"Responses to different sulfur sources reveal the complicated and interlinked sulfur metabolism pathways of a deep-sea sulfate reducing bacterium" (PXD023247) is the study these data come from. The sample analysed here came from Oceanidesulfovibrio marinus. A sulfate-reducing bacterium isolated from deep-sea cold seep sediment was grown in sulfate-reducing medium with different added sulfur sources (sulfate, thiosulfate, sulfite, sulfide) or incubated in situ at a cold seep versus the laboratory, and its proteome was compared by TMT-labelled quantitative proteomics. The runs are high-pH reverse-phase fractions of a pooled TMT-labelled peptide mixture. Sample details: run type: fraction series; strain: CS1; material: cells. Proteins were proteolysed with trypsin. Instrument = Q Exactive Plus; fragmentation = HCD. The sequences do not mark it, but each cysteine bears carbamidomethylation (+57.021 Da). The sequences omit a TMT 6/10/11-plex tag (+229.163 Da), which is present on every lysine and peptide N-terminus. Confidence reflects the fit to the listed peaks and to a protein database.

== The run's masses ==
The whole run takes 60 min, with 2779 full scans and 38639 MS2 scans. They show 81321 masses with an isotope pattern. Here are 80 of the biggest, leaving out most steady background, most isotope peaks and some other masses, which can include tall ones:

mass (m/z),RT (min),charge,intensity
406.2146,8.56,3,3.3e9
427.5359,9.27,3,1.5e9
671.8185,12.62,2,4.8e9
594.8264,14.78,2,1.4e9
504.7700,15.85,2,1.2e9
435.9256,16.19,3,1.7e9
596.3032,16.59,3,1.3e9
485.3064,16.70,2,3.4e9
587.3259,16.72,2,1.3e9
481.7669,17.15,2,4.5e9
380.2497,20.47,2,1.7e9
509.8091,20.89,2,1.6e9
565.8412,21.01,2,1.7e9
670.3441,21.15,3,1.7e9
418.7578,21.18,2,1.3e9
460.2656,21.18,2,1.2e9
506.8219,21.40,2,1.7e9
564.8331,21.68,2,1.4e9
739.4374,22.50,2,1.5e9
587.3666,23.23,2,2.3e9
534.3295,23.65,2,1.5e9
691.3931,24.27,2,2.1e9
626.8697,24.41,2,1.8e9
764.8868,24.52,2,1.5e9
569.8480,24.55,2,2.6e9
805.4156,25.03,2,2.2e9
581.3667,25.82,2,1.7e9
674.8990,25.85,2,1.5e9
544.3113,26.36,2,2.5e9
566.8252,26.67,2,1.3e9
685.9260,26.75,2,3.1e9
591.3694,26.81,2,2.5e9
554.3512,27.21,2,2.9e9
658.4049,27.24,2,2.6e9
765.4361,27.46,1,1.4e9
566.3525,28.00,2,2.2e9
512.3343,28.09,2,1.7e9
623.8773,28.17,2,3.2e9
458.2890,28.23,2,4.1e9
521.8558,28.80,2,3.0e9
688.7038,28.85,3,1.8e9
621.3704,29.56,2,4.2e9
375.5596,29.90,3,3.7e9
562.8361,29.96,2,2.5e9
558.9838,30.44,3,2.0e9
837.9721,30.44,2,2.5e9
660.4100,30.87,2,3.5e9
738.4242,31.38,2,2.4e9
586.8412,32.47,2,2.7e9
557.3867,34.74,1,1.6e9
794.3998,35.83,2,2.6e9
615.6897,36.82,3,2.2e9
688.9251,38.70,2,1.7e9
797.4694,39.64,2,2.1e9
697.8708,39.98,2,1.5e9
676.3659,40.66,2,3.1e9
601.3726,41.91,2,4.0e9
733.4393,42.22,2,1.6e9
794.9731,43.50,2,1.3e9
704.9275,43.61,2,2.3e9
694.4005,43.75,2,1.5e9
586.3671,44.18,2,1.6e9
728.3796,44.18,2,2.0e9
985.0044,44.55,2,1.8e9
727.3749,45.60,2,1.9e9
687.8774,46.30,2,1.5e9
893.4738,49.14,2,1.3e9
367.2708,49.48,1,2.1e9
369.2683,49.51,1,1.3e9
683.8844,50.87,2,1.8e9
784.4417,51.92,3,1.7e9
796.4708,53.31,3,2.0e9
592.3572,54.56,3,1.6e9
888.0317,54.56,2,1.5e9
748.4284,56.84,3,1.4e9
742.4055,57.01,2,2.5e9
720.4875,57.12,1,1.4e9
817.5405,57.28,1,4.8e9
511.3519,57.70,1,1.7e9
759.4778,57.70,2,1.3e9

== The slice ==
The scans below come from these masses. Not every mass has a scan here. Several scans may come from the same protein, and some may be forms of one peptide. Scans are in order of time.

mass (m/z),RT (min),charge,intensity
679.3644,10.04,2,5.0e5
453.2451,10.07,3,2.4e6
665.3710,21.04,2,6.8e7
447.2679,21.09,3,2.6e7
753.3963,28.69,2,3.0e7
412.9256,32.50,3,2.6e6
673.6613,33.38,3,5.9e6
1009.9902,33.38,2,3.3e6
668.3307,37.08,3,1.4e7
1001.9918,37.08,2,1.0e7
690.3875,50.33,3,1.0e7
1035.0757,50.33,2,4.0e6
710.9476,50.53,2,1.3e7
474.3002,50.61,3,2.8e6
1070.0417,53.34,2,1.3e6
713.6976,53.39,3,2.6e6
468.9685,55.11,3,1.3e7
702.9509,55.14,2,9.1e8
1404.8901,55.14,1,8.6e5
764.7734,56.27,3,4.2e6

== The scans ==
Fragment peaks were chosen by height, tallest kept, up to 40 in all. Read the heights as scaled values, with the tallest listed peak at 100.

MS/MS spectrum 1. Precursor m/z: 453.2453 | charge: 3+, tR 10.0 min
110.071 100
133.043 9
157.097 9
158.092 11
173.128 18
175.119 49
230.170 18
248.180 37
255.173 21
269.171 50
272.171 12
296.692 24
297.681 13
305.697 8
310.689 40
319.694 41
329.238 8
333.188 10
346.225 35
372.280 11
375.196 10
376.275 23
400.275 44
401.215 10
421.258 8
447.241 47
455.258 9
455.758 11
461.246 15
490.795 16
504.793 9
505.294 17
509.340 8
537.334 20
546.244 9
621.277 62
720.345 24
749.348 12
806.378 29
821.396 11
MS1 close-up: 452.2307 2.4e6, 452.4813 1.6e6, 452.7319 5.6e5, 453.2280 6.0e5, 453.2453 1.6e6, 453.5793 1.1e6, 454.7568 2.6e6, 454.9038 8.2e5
ID: GLHTVCQSAR
Match probability: 0.99
From: Lipoyl synthase (lipA, A0ABX6NMN0)
Labelled peaks: 110.07 [immonium H]; 133.04 [immonium C(cam)]; 158.09 [y1-NH3]; 175.12 [y1]; 230.17 [whole tag]; 269.17 [b3++]; 310.69 [b4-H2O++]; 319.69 [b4++]; 333.19 [y3]; 372.28 [a2]; 400.28 [b2]; 447.24 [p-H2O+++]; 461.25 [y4]; 509.34 [a3]; 537.33 [b3]; 621.28 [y5]; 720.35 [y6]; 821.40 [y7]

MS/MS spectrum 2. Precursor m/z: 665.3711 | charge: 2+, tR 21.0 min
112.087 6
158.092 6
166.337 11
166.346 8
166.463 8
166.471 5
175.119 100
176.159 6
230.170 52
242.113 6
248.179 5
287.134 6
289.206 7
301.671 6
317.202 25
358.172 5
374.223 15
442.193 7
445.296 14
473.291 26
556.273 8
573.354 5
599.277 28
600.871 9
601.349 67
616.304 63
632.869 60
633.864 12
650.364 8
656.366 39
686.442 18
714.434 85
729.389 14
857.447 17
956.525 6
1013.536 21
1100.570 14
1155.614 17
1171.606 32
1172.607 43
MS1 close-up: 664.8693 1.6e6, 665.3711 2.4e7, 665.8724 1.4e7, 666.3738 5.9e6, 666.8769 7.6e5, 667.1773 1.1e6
ID: SGVQIPGSAER
Match probability: 0.98
From: GTP cyclohydrolase 1 type 2 homolog (DQK91_07105, A0A6P1ZIW4)
Labelled peaks: 112.09 [immonium R-NH3]; 158.09 [y1-NH3]; 175.12 [y1]; 230.17 [whole tag]; 242.11 [int PGS]; 287.13 [y2-NH3]; 289.21 [a1]; 317.20 [b1]; 358.17 [y3-NH3]; 374.22 [b2]; 442.19 [int PGSAE]; 445.30 [a3]; 473.29 [b3]; 573.35 [a4]; 599.28 [y6-NH3]; 601.35 [b4]; 616.30 [y6]; 656.37 [p-H2O++]; 686.44 [a5]; 714.43 [b5]; 729.39 [y7]; 857.45 [y8]; 1013.54 [y10]; 1155.61 [b10]

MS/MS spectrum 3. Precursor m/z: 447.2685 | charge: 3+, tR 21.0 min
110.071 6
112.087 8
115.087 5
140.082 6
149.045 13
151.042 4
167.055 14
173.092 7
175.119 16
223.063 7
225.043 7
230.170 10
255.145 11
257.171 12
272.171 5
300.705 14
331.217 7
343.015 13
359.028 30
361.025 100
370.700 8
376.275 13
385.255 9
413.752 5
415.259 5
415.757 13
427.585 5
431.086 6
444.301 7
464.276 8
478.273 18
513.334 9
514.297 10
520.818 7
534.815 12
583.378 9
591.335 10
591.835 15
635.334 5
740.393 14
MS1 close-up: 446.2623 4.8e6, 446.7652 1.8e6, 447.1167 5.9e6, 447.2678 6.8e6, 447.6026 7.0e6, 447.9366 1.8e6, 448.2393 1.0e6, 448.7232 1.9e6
ID: TIRPEELPR
Match probability: 0.99
From: DUF3391 domain-containing protein (E8L03_13455, A0ABX6NJQ5)
Labelled peaks: 112.09 [immonium R-NH3]; 175.12 [y1]; 230.17 [whole tag]; 255.15 [y2-NH3]; 272.17 [y2]; 300.71 [b3++]; 331.22 [b1]; 370.70 [y6++]; 385.26 [y3]; 413.75 [b5++]; 444.30 [b2]; 478.27 [b6++]; 514.30 [y4]; 534.82 [b7++]; 583.38 [b3-NH3]; 740.39 [y6]

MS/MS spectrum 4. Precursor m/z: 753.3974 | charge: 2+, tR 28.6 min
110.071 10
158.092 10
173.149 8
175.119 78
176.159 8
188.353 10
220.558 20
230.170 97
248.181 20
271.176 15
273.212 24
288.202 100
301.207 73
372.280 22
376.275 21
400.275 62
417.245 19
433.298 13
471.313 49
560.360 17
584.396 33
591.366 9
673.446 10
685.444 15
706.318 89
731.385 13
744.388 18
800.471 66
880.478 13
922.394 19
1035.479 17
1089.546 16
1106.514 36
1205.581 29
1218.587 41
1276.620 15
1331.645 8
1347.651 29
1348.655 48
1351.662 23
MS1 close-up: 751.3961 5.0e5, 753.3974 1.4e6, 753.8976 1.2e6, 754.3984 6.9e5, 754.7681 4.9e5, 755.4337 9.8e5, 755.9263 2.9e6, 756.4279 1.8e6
ID: AVALTDCEEIR
Match probability: 0.99
From: Sigma-54-dependent Fis family transcriptional regulator (DQK91_17845, A0A6P1ZCE1)
Labelled peaks: 158.09 [y1-NH3]; 175.12 [y1]; 230.17 [whole tag]; 271.18 [y2-NH3]; 273.21 [a1]; 288.20 [y2]; 301.21 [b1]; 372.28 [a2]; 400.28 [b2]; 417.25 [y3]; 471.31 [b3]; 584.40 [b4]; 685.44 [b5]; 706.32 [y5]; 744.39 [p-H2O++]; 800.47 [b6]; 922.39 [y7]; 1035.48 [y8]; 1089.55 [b8]; 1106.51 [y9]; 1205.58 [y10]; 1218.59 [b9]

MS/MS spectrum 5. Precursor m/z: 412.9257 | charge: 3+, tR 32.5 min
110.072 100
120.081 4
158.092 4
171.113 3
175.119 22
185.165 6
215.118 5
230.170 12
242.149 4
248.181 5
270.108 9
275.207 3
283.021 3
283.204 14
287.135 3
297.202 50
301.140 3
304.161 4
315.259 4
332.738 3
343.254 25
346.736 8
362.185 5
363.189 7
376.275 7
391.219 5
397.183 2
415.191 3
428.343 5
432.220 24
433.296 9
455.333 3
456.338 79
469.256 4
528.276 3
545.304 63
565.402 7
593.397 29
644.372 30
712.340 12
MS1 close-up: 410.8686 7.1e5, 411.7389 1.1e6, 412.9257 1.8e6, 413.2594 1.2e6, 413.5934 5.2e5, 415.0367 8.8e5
ID: LLHVLQER
Match probability: 0.99
From: Sigma-54-dependent Fis family transcriptional regulator (DQK91_17845, A0A6P1ZCE1)
Labelled peaks: 110.07 [immonium H]; 158.09 [y1-NH3]; 175.12 [y1]; 230.17 [whole tag]; 242.15 [int LQ]; 287.14 [y2-NH3]; 297.20 [b3++]; 304.16 [y2]; 315.26 [a1]; 343.25 [b1]; 346.74 [b4++]; 391.22 [y6++]; 415.19 [y3-NH3]; 428.34 [a2]; 432.22 [y3]; 456.34 [b2]; 528.28 [y4-NH3]; 545.30 [y4]; 565.40 [a3]; 593.40 [b3]; 644.37 [y5]

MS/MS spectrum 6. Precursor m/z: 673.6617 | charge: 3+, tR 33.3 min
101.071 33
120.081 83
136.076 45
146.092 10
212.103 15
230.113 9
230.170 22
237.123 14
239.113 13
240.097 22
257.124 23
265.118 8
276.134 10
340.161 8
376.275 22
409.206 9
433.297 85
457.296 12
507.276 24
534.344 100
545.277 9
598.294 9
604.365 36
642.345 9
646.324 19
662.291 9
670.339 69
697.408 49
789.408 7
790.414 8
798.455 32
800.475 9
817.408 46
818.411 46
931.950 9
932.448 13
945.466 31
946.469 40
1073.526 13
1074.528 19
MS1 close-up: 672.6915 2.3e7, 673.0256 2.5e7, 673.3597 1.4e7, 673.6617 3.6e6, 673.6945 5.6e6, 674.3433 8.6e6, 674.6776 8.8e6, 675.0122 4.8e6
ID: GAVFPVSPEDEPNM(+15.99)ER
Match probability: 0.90
From: GTP cyclohydrolase 1 type 2 homolog (DQK91_07105, A0A6P1ZIW4)
Labelled peaks: 120.08 [immonium F]; 230.17 [whole tag]; 457.30 [b3]; 598.29 [y5-CH4SO]; 604.37 [b4]; 662.29 [y5]; 800.48 [b6]

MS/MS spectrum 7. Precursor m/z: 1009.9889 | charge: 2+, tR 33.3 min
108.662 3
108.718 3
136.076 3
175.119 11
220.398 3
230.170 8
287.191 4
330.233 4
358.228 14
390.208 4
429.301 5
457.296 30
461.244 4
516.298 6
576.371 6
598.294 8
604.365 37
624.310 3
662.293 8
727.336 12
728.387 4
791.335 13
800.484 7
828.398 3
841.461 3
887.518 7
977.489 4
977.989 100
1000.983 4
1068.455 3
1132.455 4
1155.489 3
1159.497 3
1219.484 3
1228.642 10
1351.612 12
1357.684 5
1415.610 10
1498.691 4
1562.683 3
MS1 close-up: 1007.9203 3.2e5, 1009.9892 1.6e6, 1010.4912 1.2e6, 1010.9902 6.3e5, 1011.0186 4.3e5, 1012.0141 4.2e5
The same neutral mass as scan 6, at another charge and at about the same time. Recurring here: that scan's b3, b4, b6 and y5.
ID: GAVFPVSPEDEPNM(+15.99)ER
Match probability: 0.99
From: GTP cyclohydrolase 1 type 2 homolog (DQK91_07105, A0A6P1ZIW4)
Labelled peaks: 175.12 [y1]; 230.17 [whole tag]; 287.19 [b1]; 330.23 [a2]; 358.23 [b2]; 429.30 [a3]; 457.30 [b3]; 576.37 [a4]; 598.29 [y5-CH4SO]; 604.37 [b4]; 662.29 [y5]; 727.34 [y6-CH4SO]; 791.34 [y6]; 800.48 [b6]; 887.52 [b7]; 977.99 [p-CH4SO++]; 1000.98 [p-H2O++]; 1068.46 [y9-CH4SO]; 1132.46 [y9]; 1155.49 [y10-CH4SO]; 1219.48 [y10]; 1228.64 [b10]; 1351.61 [y12-CH4SO]; 1357.68 [b11]; 1415.61 [y12]; 1562.68 [y13]

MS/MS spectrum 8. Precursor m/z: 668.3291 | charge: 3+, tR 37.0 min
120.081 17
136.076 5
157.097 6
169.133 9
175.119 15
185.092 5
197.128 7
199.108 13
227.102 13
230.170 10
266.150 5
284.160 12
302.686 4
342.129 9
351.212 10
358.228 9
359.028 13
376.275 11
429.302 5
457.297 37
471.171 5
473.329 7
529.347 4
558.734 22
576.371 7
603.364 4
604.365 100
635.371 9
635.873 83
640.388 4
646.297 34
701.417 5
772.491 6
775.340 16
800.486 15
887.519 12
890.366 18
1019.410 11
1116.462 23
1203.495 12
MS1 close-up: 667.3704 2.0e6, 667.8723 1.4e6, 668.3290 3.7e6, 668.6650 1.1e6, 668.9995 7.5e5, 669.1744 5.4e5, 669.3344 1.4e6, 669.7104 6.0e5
Against scan 7, the neutral mass is about 16.00 Da lighter. Recurring here: that scan's b2, b3, b4, b6, b7 and y1. Shifted by that mass: that scan's y5 to 646.30, y6 to 775.34, y9 to 1116.46, y10 to 1203.50.
ID: GAVFPVSPEDEPNMER
Match probability: 0.99
From: GTP cyclohydrolase 1 type 2 homolog (DQK91_07105, A0A6P1ZIW4)
Labelled peaks: 120.08 [immonium F]; 157.10 [int SP-CO]; 169.13 [int PV-CO]; 175.12 [y1]; 185.09 [int SP]; 197.13 [int PV]; 199.11 [int PE-CO]; 227.10 [int PE]; 230.17 [whole tag]; 266.15 [int PVS-H2O]; 284.16 [int PVS]; 342.13 [int PED]; 358.23 [b2]; 429.30 [a3]; 457.30 [b3]; 471.17 [int PEDE]; 558.73 [y9++]; 576.37 [a4]; 604.37 [b4]; 646.30 [y5]; 701.42 [b5]; 772.49 [a6]; 775.34 [y6]; 800.49 [b6]; 887.52 [b7]; 890.37 [y7]; 1019.41 [y8]; 1116.46 [y9]; 1203.50 [y10]

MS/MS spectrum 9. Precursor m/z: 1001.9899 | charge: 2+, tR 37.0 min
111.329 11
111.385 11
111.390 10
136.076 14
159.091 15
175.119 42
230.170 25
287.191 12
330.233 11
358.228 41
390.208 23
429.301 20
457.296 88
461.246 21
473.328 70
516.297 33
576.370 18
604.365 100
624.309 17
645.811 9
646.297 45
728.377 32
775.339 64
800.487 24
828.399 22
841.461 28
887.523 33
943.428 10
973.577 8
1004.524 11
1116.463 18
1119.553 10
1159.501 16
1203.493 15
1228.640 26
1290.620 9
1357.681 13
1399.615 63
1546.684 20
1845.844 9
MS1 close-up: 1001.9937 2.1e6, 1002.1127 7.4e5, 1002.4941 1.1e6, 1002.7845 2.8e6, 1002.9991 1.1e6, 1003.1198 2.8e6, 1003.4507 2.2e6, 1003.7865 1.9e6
The same neutral mass as scan 8, in a different charge state and at about the same time. Recurring here: that scan's b4, b6, b7, y1, y5, y6, y9 and y10.
ID: GAVFPVSPEDEPNMER
Match probability: 0.99
From: GTP cyclohydrolase 1 type 2 homolog (DQK91_07105, A0A6P1ZIW4)
Labelled peaks: 175.12 [y1]; 230.17 [whole tag]; 287.19 [b1]; 330.23 [a2]; 358.23 [b2]; 429.30 [a3]; 457.30 [b3]; 576.37 [a4]; 604.37 [b4]; 646.30 [y5]; 775.34 [y6]; 800.49 [b6]; 887.52 [b7]; 1116.46 [y9]; 1203.49 [y10]; 1228.64 [b10]; 1357.68 [b11]; 1399.62 [y12]; 1546.68 [y13]

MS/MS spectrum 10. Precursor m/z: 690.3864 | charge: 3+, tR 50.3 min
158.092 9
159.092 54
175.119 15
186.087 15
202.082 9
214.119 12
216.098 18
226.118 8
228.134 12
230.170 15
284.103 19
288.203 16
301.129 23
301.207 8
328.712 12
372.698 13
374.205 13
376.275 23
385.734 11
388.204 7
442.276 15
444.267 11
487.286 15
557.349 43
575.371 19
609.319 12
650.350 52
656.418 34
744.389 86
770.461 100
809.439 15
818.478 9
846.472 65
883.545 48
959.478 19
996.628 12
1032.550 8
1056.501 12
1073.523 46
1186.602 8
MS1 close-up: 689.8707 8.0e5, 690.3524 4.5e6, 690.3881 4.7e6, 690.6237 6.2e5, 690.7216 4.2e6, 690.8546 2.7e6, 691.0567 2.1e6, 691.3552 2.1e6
ID: DVLVNLINSQPTEELR
Match probability: 0.99
From: DUF3391 domain-containing protein (E8L03_13455, A0ABX6NJQ5)
Labelled peaks: 158.09 [y1-NH3]; 175.12 [y1]; 202.08 [int NS]; 214.12 [int VN]; 216.10 [int SQ]; 226.12 [int QP]; 228.13 [int NL]; 230.17 [whole tag]; 288.20 [y2]; 372.70 [y6++]; 444.27 [b2]; 557.35 [b3]; 650.35 [y11++]; 656.42 [b4]; 744.39 [y6]; 770.46 [b5]; 883.55 [b6]; 959.48 [y8]; 996.63 [b7]; 1056.50 [y9-NH3]; 1073.52 [y9]; 1186.60 [y10]

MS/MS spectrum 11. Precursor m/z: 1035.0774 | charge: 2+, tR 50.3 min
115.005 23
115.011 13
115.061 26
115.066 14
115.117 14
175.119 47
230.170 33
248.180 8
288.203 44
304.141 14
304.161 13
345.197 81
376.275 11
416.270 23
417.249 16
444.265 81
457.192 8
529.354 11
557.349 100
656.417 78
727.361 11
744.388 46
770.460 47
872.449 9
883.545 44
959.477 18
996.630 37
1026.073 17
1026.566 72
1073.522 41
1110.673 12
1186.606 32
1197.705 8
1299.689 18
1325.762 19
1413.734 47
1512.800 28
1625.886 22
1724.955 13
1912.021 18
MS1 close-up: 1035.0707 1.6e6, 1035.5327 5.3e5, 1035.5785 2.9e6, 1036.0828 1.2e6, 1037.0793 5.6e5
Same neutral mass as scan 10, in a different charge state and at about the same time. Recurring here: scan 10's b6, b7, y1, y2, y6, y8, y9 and y10.
ID: DVLVNLINSQPTEELR
Match probability: 0.99
From: DUF3391 domain-containing protein (E8L03_13455, A0ABX6NJQ5)
Labelled peaks: 175.12 [y1]; 230.17 [whole tag]; 288.20 [y2]; 345.20 [b1]; 416.27 [a2]; 417.25 [y3]; 444.27 [b2]; 457.19 [int PTEE]; 529.35 [a3]; 557.35 [b3]; 656.42 [b4]; 727.36 [y6-NH3]; 744.39 [y6]; 770.46 [b5]; 872.45 [y7]; 883.55 [b6]; 959.48 [y8]; 996.63 [b7]; 1026.07 [p-H2O++]; 1026.57 [p-NH3++]; 1073.52 [y9]; 1110.67 [b8]; 1186.61 [y10]; 1197.71 [b9]; 1299.69 [y11]; 1325.76 [b10]; 1413.73 [y12]; 1512.80 [y13]; 1625.89 [y14]; 1724.96 [y15]

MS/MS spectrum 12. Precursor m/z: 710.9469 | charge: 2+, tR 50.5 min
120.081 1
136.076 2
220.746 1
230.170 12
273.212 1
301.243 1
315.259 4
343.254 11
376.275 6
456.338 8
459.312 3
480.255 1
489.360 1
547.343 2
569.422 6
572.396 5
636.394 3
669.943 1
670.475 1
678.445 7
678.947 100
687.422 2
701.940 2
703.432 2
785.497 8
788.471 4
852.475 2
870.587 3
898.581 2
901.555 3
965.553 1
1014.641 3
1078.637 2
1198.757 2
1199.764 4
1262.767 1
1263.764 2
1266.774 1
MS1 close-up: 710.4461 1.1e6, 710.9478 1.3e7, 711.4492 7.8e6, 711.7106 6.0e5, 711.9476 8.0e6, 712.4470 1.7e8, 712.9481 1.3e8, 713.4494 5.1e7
ID: LLLTDIM(+15.99)K
Match probability: 0.99
From: inorganic diphosphatase (DQK91_20870, A0A6M4XCM7)
Labelled peaks: 230.17 [whole tag]; 315.26 [a1]; 343.25 [b1]; 376.28 [y1]; 456.34 [b2]; 459.31 [y2-CH4SO]; 569.42 [b3]; 572.40 [y3-CH4SO]; 636.39 [y3]; 670.48 [b4]; 678.95 [p-CH4SO++]; 687.42 [y4-CH4SO]; 701.94 [p-H2O++]; 785.50 [b5]; 788.47 [y5-CH4SO]; 852.48 [y5]; 870.59 [a6]; 898.58 [b6]; 901.56 [y6-CH4SO]; 965.55 [y6]; 1014.64 [y7-CH4SO]; 1078.64 [y7]

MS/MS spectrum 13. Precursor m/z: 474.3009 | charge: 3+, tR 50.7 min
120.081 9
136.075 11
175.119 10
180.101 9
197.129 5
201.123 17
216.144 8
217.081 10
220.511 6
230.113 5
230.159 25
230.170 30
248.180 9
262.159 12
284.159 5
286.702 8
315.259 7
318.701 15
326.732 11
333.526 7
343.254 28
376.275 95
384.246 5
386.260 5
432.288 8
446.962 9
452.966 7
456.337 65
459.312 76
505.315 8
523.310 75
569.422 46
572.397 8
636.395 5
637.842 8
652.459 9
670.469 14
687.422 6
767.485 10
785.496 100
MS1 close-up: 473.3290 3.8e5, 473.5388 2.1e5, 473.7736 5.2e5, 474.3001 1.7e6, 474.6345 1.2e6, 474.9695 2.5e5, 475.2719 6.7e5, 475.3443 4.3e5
The same neutral mass as scan 12, at another charge and at about the same time. Recurring here: scan 12's b1, b2, b3, b4, b5, y1 and y3.
ID: LLLTDIM(+15.99)K
Match probability: 0.99
From: inorganic diphosphatase (DQK91_20870, A0A6M4XCM7)
Labelled peaks: 217.08 [int TD]; 230.16 [y2-CH4SO++]; 230.17 [whole tag]; 262.16 [y2++]; 286.70 [y3-CH4SO++]; 315.26 [a1]; 318.70 [y3++]; 343.25 [b1]; 376.28 [y1]; 452.97 [p-CH4SO+++]; 456.34 [b2]; 459.31 [y2-CH4SO]; 523.31 [y2]; 569.42 [b3]; 572.40 [y3-CH4SO]; 636.40 [y3]; 652.46 [b4-H2O]; 670.47 [b4]; 687.42 [y4-CH4SO]; 767.49 [b5-H2O]; 785.50 [b5]

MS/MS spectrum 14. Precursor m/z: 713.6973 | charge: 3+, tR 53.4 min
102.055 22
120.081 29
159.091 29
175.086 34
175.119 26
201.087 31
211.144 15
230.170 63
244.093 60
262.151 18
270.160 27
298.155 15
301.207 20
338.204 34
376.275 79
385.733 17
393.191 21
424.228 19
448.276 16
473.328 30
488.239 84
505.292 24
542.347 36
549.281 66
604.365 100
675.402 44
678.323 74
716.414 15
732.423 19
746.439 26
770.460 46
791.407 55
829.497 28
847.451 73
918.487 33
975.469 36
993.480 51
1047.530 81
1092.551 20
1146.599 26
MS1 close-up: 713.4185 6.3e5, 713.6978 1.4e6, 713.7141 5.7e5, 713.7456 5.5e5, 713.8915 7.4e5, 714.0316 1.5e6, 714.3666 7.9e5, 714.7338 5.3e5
ID: AFGVAGDAEVW(+15.99)LEGVMSR
Match probability: 0.99
From: inorganic diphosphatase (DQK91_20870, A0A6M4XCM7)
Labelled peaks: 102.06 [immonium E]; 120.08 [immonium F]; 159.09 [immonium W]; 175.12 [y1]; 201.09 [int AE]; 230.17 [whole tag]; 244.09 [int AGD]; 262.15 [y2]; 301.21 [b1]; 393.19 [y3]; 448.28 [b2]; 488.24 [y8-H2O++]; 505.29 [b3]; 549.28 [y5]; 604.37 [b4]; 675.40 [b5]; 678.32 [y6]; 732.42 [b6]; 791.41 [y7]; 847.45 [b7]; 918.49 [b8]; 975.47 [y8-H2O]; 993.48 [y8]; 1047.53 [b9]; 1092.55 [y9]; 1146.60 [b10]

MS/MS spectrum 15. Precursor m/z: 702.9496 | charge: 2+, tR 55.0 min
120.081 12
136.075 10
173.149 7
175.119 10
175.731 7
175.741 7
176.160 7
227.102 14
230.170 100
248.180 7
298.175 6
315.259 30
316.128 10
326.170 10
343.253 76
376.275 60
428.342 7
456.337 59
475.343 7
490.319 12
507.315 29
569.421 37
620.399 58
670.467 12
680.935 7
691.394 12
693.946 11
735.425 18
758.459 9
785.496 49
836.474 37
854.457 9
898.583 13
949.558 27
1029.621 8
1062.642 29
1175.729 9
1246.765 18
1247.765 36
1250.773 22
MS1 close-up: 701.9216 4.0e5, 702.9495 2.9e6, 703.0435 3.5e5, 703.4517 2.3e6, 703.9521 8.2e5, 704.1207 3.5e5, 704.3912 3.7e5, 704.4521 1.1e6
Against scan 12, this peptide measures about 15.99 Da lighter. The peaks in common include that scan's b1, b2, b3, b4, b5, b6 and y1. Moved by the same mass: scan 12's y3 to 620.40, y5 to 836.47, y6 to 949.56, y7 to 1062.64.
ID: LLLTDIMK
Match probability: 0.99
From: inorganic diphosphatase (DQK91_20870, A0A6M4XCM7)
Labelled peaks: 230.17 [whole tag]; 315.26 [a1]; 343.25 [b1]; 376.28 [y1]; 428.34 [a2]; 456.34 [b2]; 507.32 [y2]; 569.42 [b3]; 620.40 [y3]; 670.47 [b4]; 693.95 [p-H2O++]; 735.43 [y4]; 785.50 [b5]; 836.47 [y5]; 898.58 [b6]; 949.56 [y6]; 1029.62 [b7]; 1062.64 [y7]

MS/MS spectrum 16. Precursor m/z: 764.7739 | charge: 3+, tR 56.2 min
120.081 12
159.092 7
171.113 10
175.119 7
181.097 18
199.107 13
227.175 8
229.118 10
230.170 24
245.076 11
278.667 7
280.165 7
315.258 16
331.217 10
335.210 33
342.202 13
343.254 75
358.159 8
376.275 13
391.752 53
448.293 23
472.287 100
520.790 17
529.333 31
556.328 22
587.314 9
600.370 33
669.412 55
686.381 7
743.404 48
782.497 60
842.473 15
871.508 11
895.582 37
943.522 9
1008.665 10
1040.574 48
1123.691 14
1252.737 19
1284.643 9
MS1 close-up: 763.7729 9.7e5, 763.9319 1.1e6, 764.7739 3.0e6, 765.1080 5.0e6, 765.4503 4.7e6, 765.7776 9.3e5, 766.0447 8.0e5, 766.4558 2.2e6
ID: TPQLLLLDEPTVGVDPLSR
Match probability: 0.99
From: ABC transporter ATP-binding protein (DQK91_18475, A0A6P1ZCV1)
Labelled peaks: 171.11 [int PT-CO]; 175.12 [y1]; 181.10 [int PT-H2O]; 199.11 [int PT]; 227.18 [int LL]; 229.12 [int LD]; 230.17 [whole tag]; 245.08 [int DE]; 331.22 [b1]; 342.20 [int LLD]; 358.16 [int LDE]; 472.29 [y4]; 520.79 [y10++]; 556.33 [b3]; 587.31 [y5]; 669.41 [b4]; 686.38 [y6]; 743.40 [y7]; 782.50 [b5]; 842.47 [y8]; 895.58 [b6]; 943.52 [y9]; 1008.67 [b7]; 1040.57 [y10]; 1123.69 [b8]; 1252.74 [b9]; 1284.64 [y12]

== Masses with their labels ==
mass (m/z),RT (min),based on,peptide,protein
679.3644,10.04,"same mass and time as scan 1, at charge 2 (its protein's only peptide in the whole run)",GLHTVCQSAR,lipA (rests on one peptide)
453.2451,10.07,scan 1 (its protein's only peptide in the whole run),GLHTVCQSAR,lipA (rests on one peptide)
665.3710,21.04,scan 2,SGVQIPGSAER,GTP cyclohydrolase 1 type 2 homolog (A0A6P1ZIW4)
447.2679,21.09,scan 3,TIRPEELPR,DUF3391 domain-containing protein (A0ABX6NJQ5)
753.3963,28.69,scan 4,AVALTDCEEIR,Sigma-54-dependent Fis family transcriptional regulator (A0A6P1ZCE1)
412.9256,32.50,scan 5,LLHVLQER,Sigma-54-dependent Fis family transcriptional regulator (A0A6P1ZCE1)
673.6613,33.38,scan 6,GAVFPVSPEDEPNM(+15.99)ER,GTP cyclohydrolase 1 type 2 homolog (A0A6P1ZIW4)
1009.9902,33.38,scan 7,GAVFPVSPEDEPNM(+15.99)ER,GTP cyclohydrolase 1 type 2 homolog (A0A6P1ZIW4)
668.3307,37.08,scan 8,GAVFPVSPEDEPNMER,GTP cyclohydrolase 1 type 2 homolog (A0A6P1ZIW4)
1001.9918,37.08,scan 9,GAVFPVSPEDEPNMER,GTP cyclohydrolase 1 type 2 homolog (A0A6P1ZIW4)
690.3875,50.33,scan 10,DVLVNLINSQPTEELR,DUF3391 domain-containing protein (A0ABX6NJQ5)
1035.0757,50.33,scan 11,DVLVNLINSQPTEELR,DUF3391 domain-containing protein (A0ABX6NJQ5)
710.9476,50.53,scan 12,LLLTDIM(+15.99)K,inorganic diphosphatase (A0A6M4XCM7)
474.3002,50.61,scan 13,LLLTDIM(+15.99)K,inorganic diphosphatase (A0A6M4XCM7)
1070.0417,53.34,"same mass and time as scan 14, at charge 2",AFGVAGDAEVW(+15.99)LEGVMSR,inorganic diphosphatase (A0A6M4XCM7)
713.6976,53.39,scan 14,AFGVAGDAEVW(+15.99)LEGVMSR,inorganic diphosphatase (A0A6M4XCM7)
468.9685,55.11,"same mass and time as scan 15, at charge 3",LLLTDIMK,inorganic diphosphatase (A0A6M4XCM7)
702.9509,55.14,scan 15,LLLTDIMK,inorganic diphosphatase (A0A6M4XCM7)
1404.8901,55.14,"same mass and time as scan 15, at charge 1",LLLTDIMK,inorganic diphosphatase (A0A6M4XCM7)
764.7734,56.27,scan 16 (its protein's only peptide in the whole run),TPQLLLLDEPTVGVDPLSR,ABC transporter ATP-binding protein (A0A6P1ZCV1) (rests on one peptide)

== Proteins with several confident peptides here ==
- Scans 2, 6, 7, 8 and 9: 2 peptides of GTP cyclohydrolase 1 type 2 homolog (DQK91_07105, A0A6P1ZIW4). These scans cover residues 25-35 and 137-152 of its 349 residues.
- Scans 3, 10 and 11: 2 peptides of DUF3391 domain-containing protein (E8L03_13455, A0ABX6NJQ5). These scans cover residues 163-178 and 405-413 of its 435 residues.
- Scans 4 and 5: 2 peptides of Sigma-54-dependent Fis family transcriptional regulator (DQK91_17845, A0A6P1ZCE1). These scans cover residues 256-263 and 371-381 of its 448 residues.
- Scans 12, 13, 14 and 15: 2 peptides of inorganic diphosphatase (DQK91_20870, A0A6M4XCM7). These scans cover residues 249-256 and 274-291 of its 306 residues.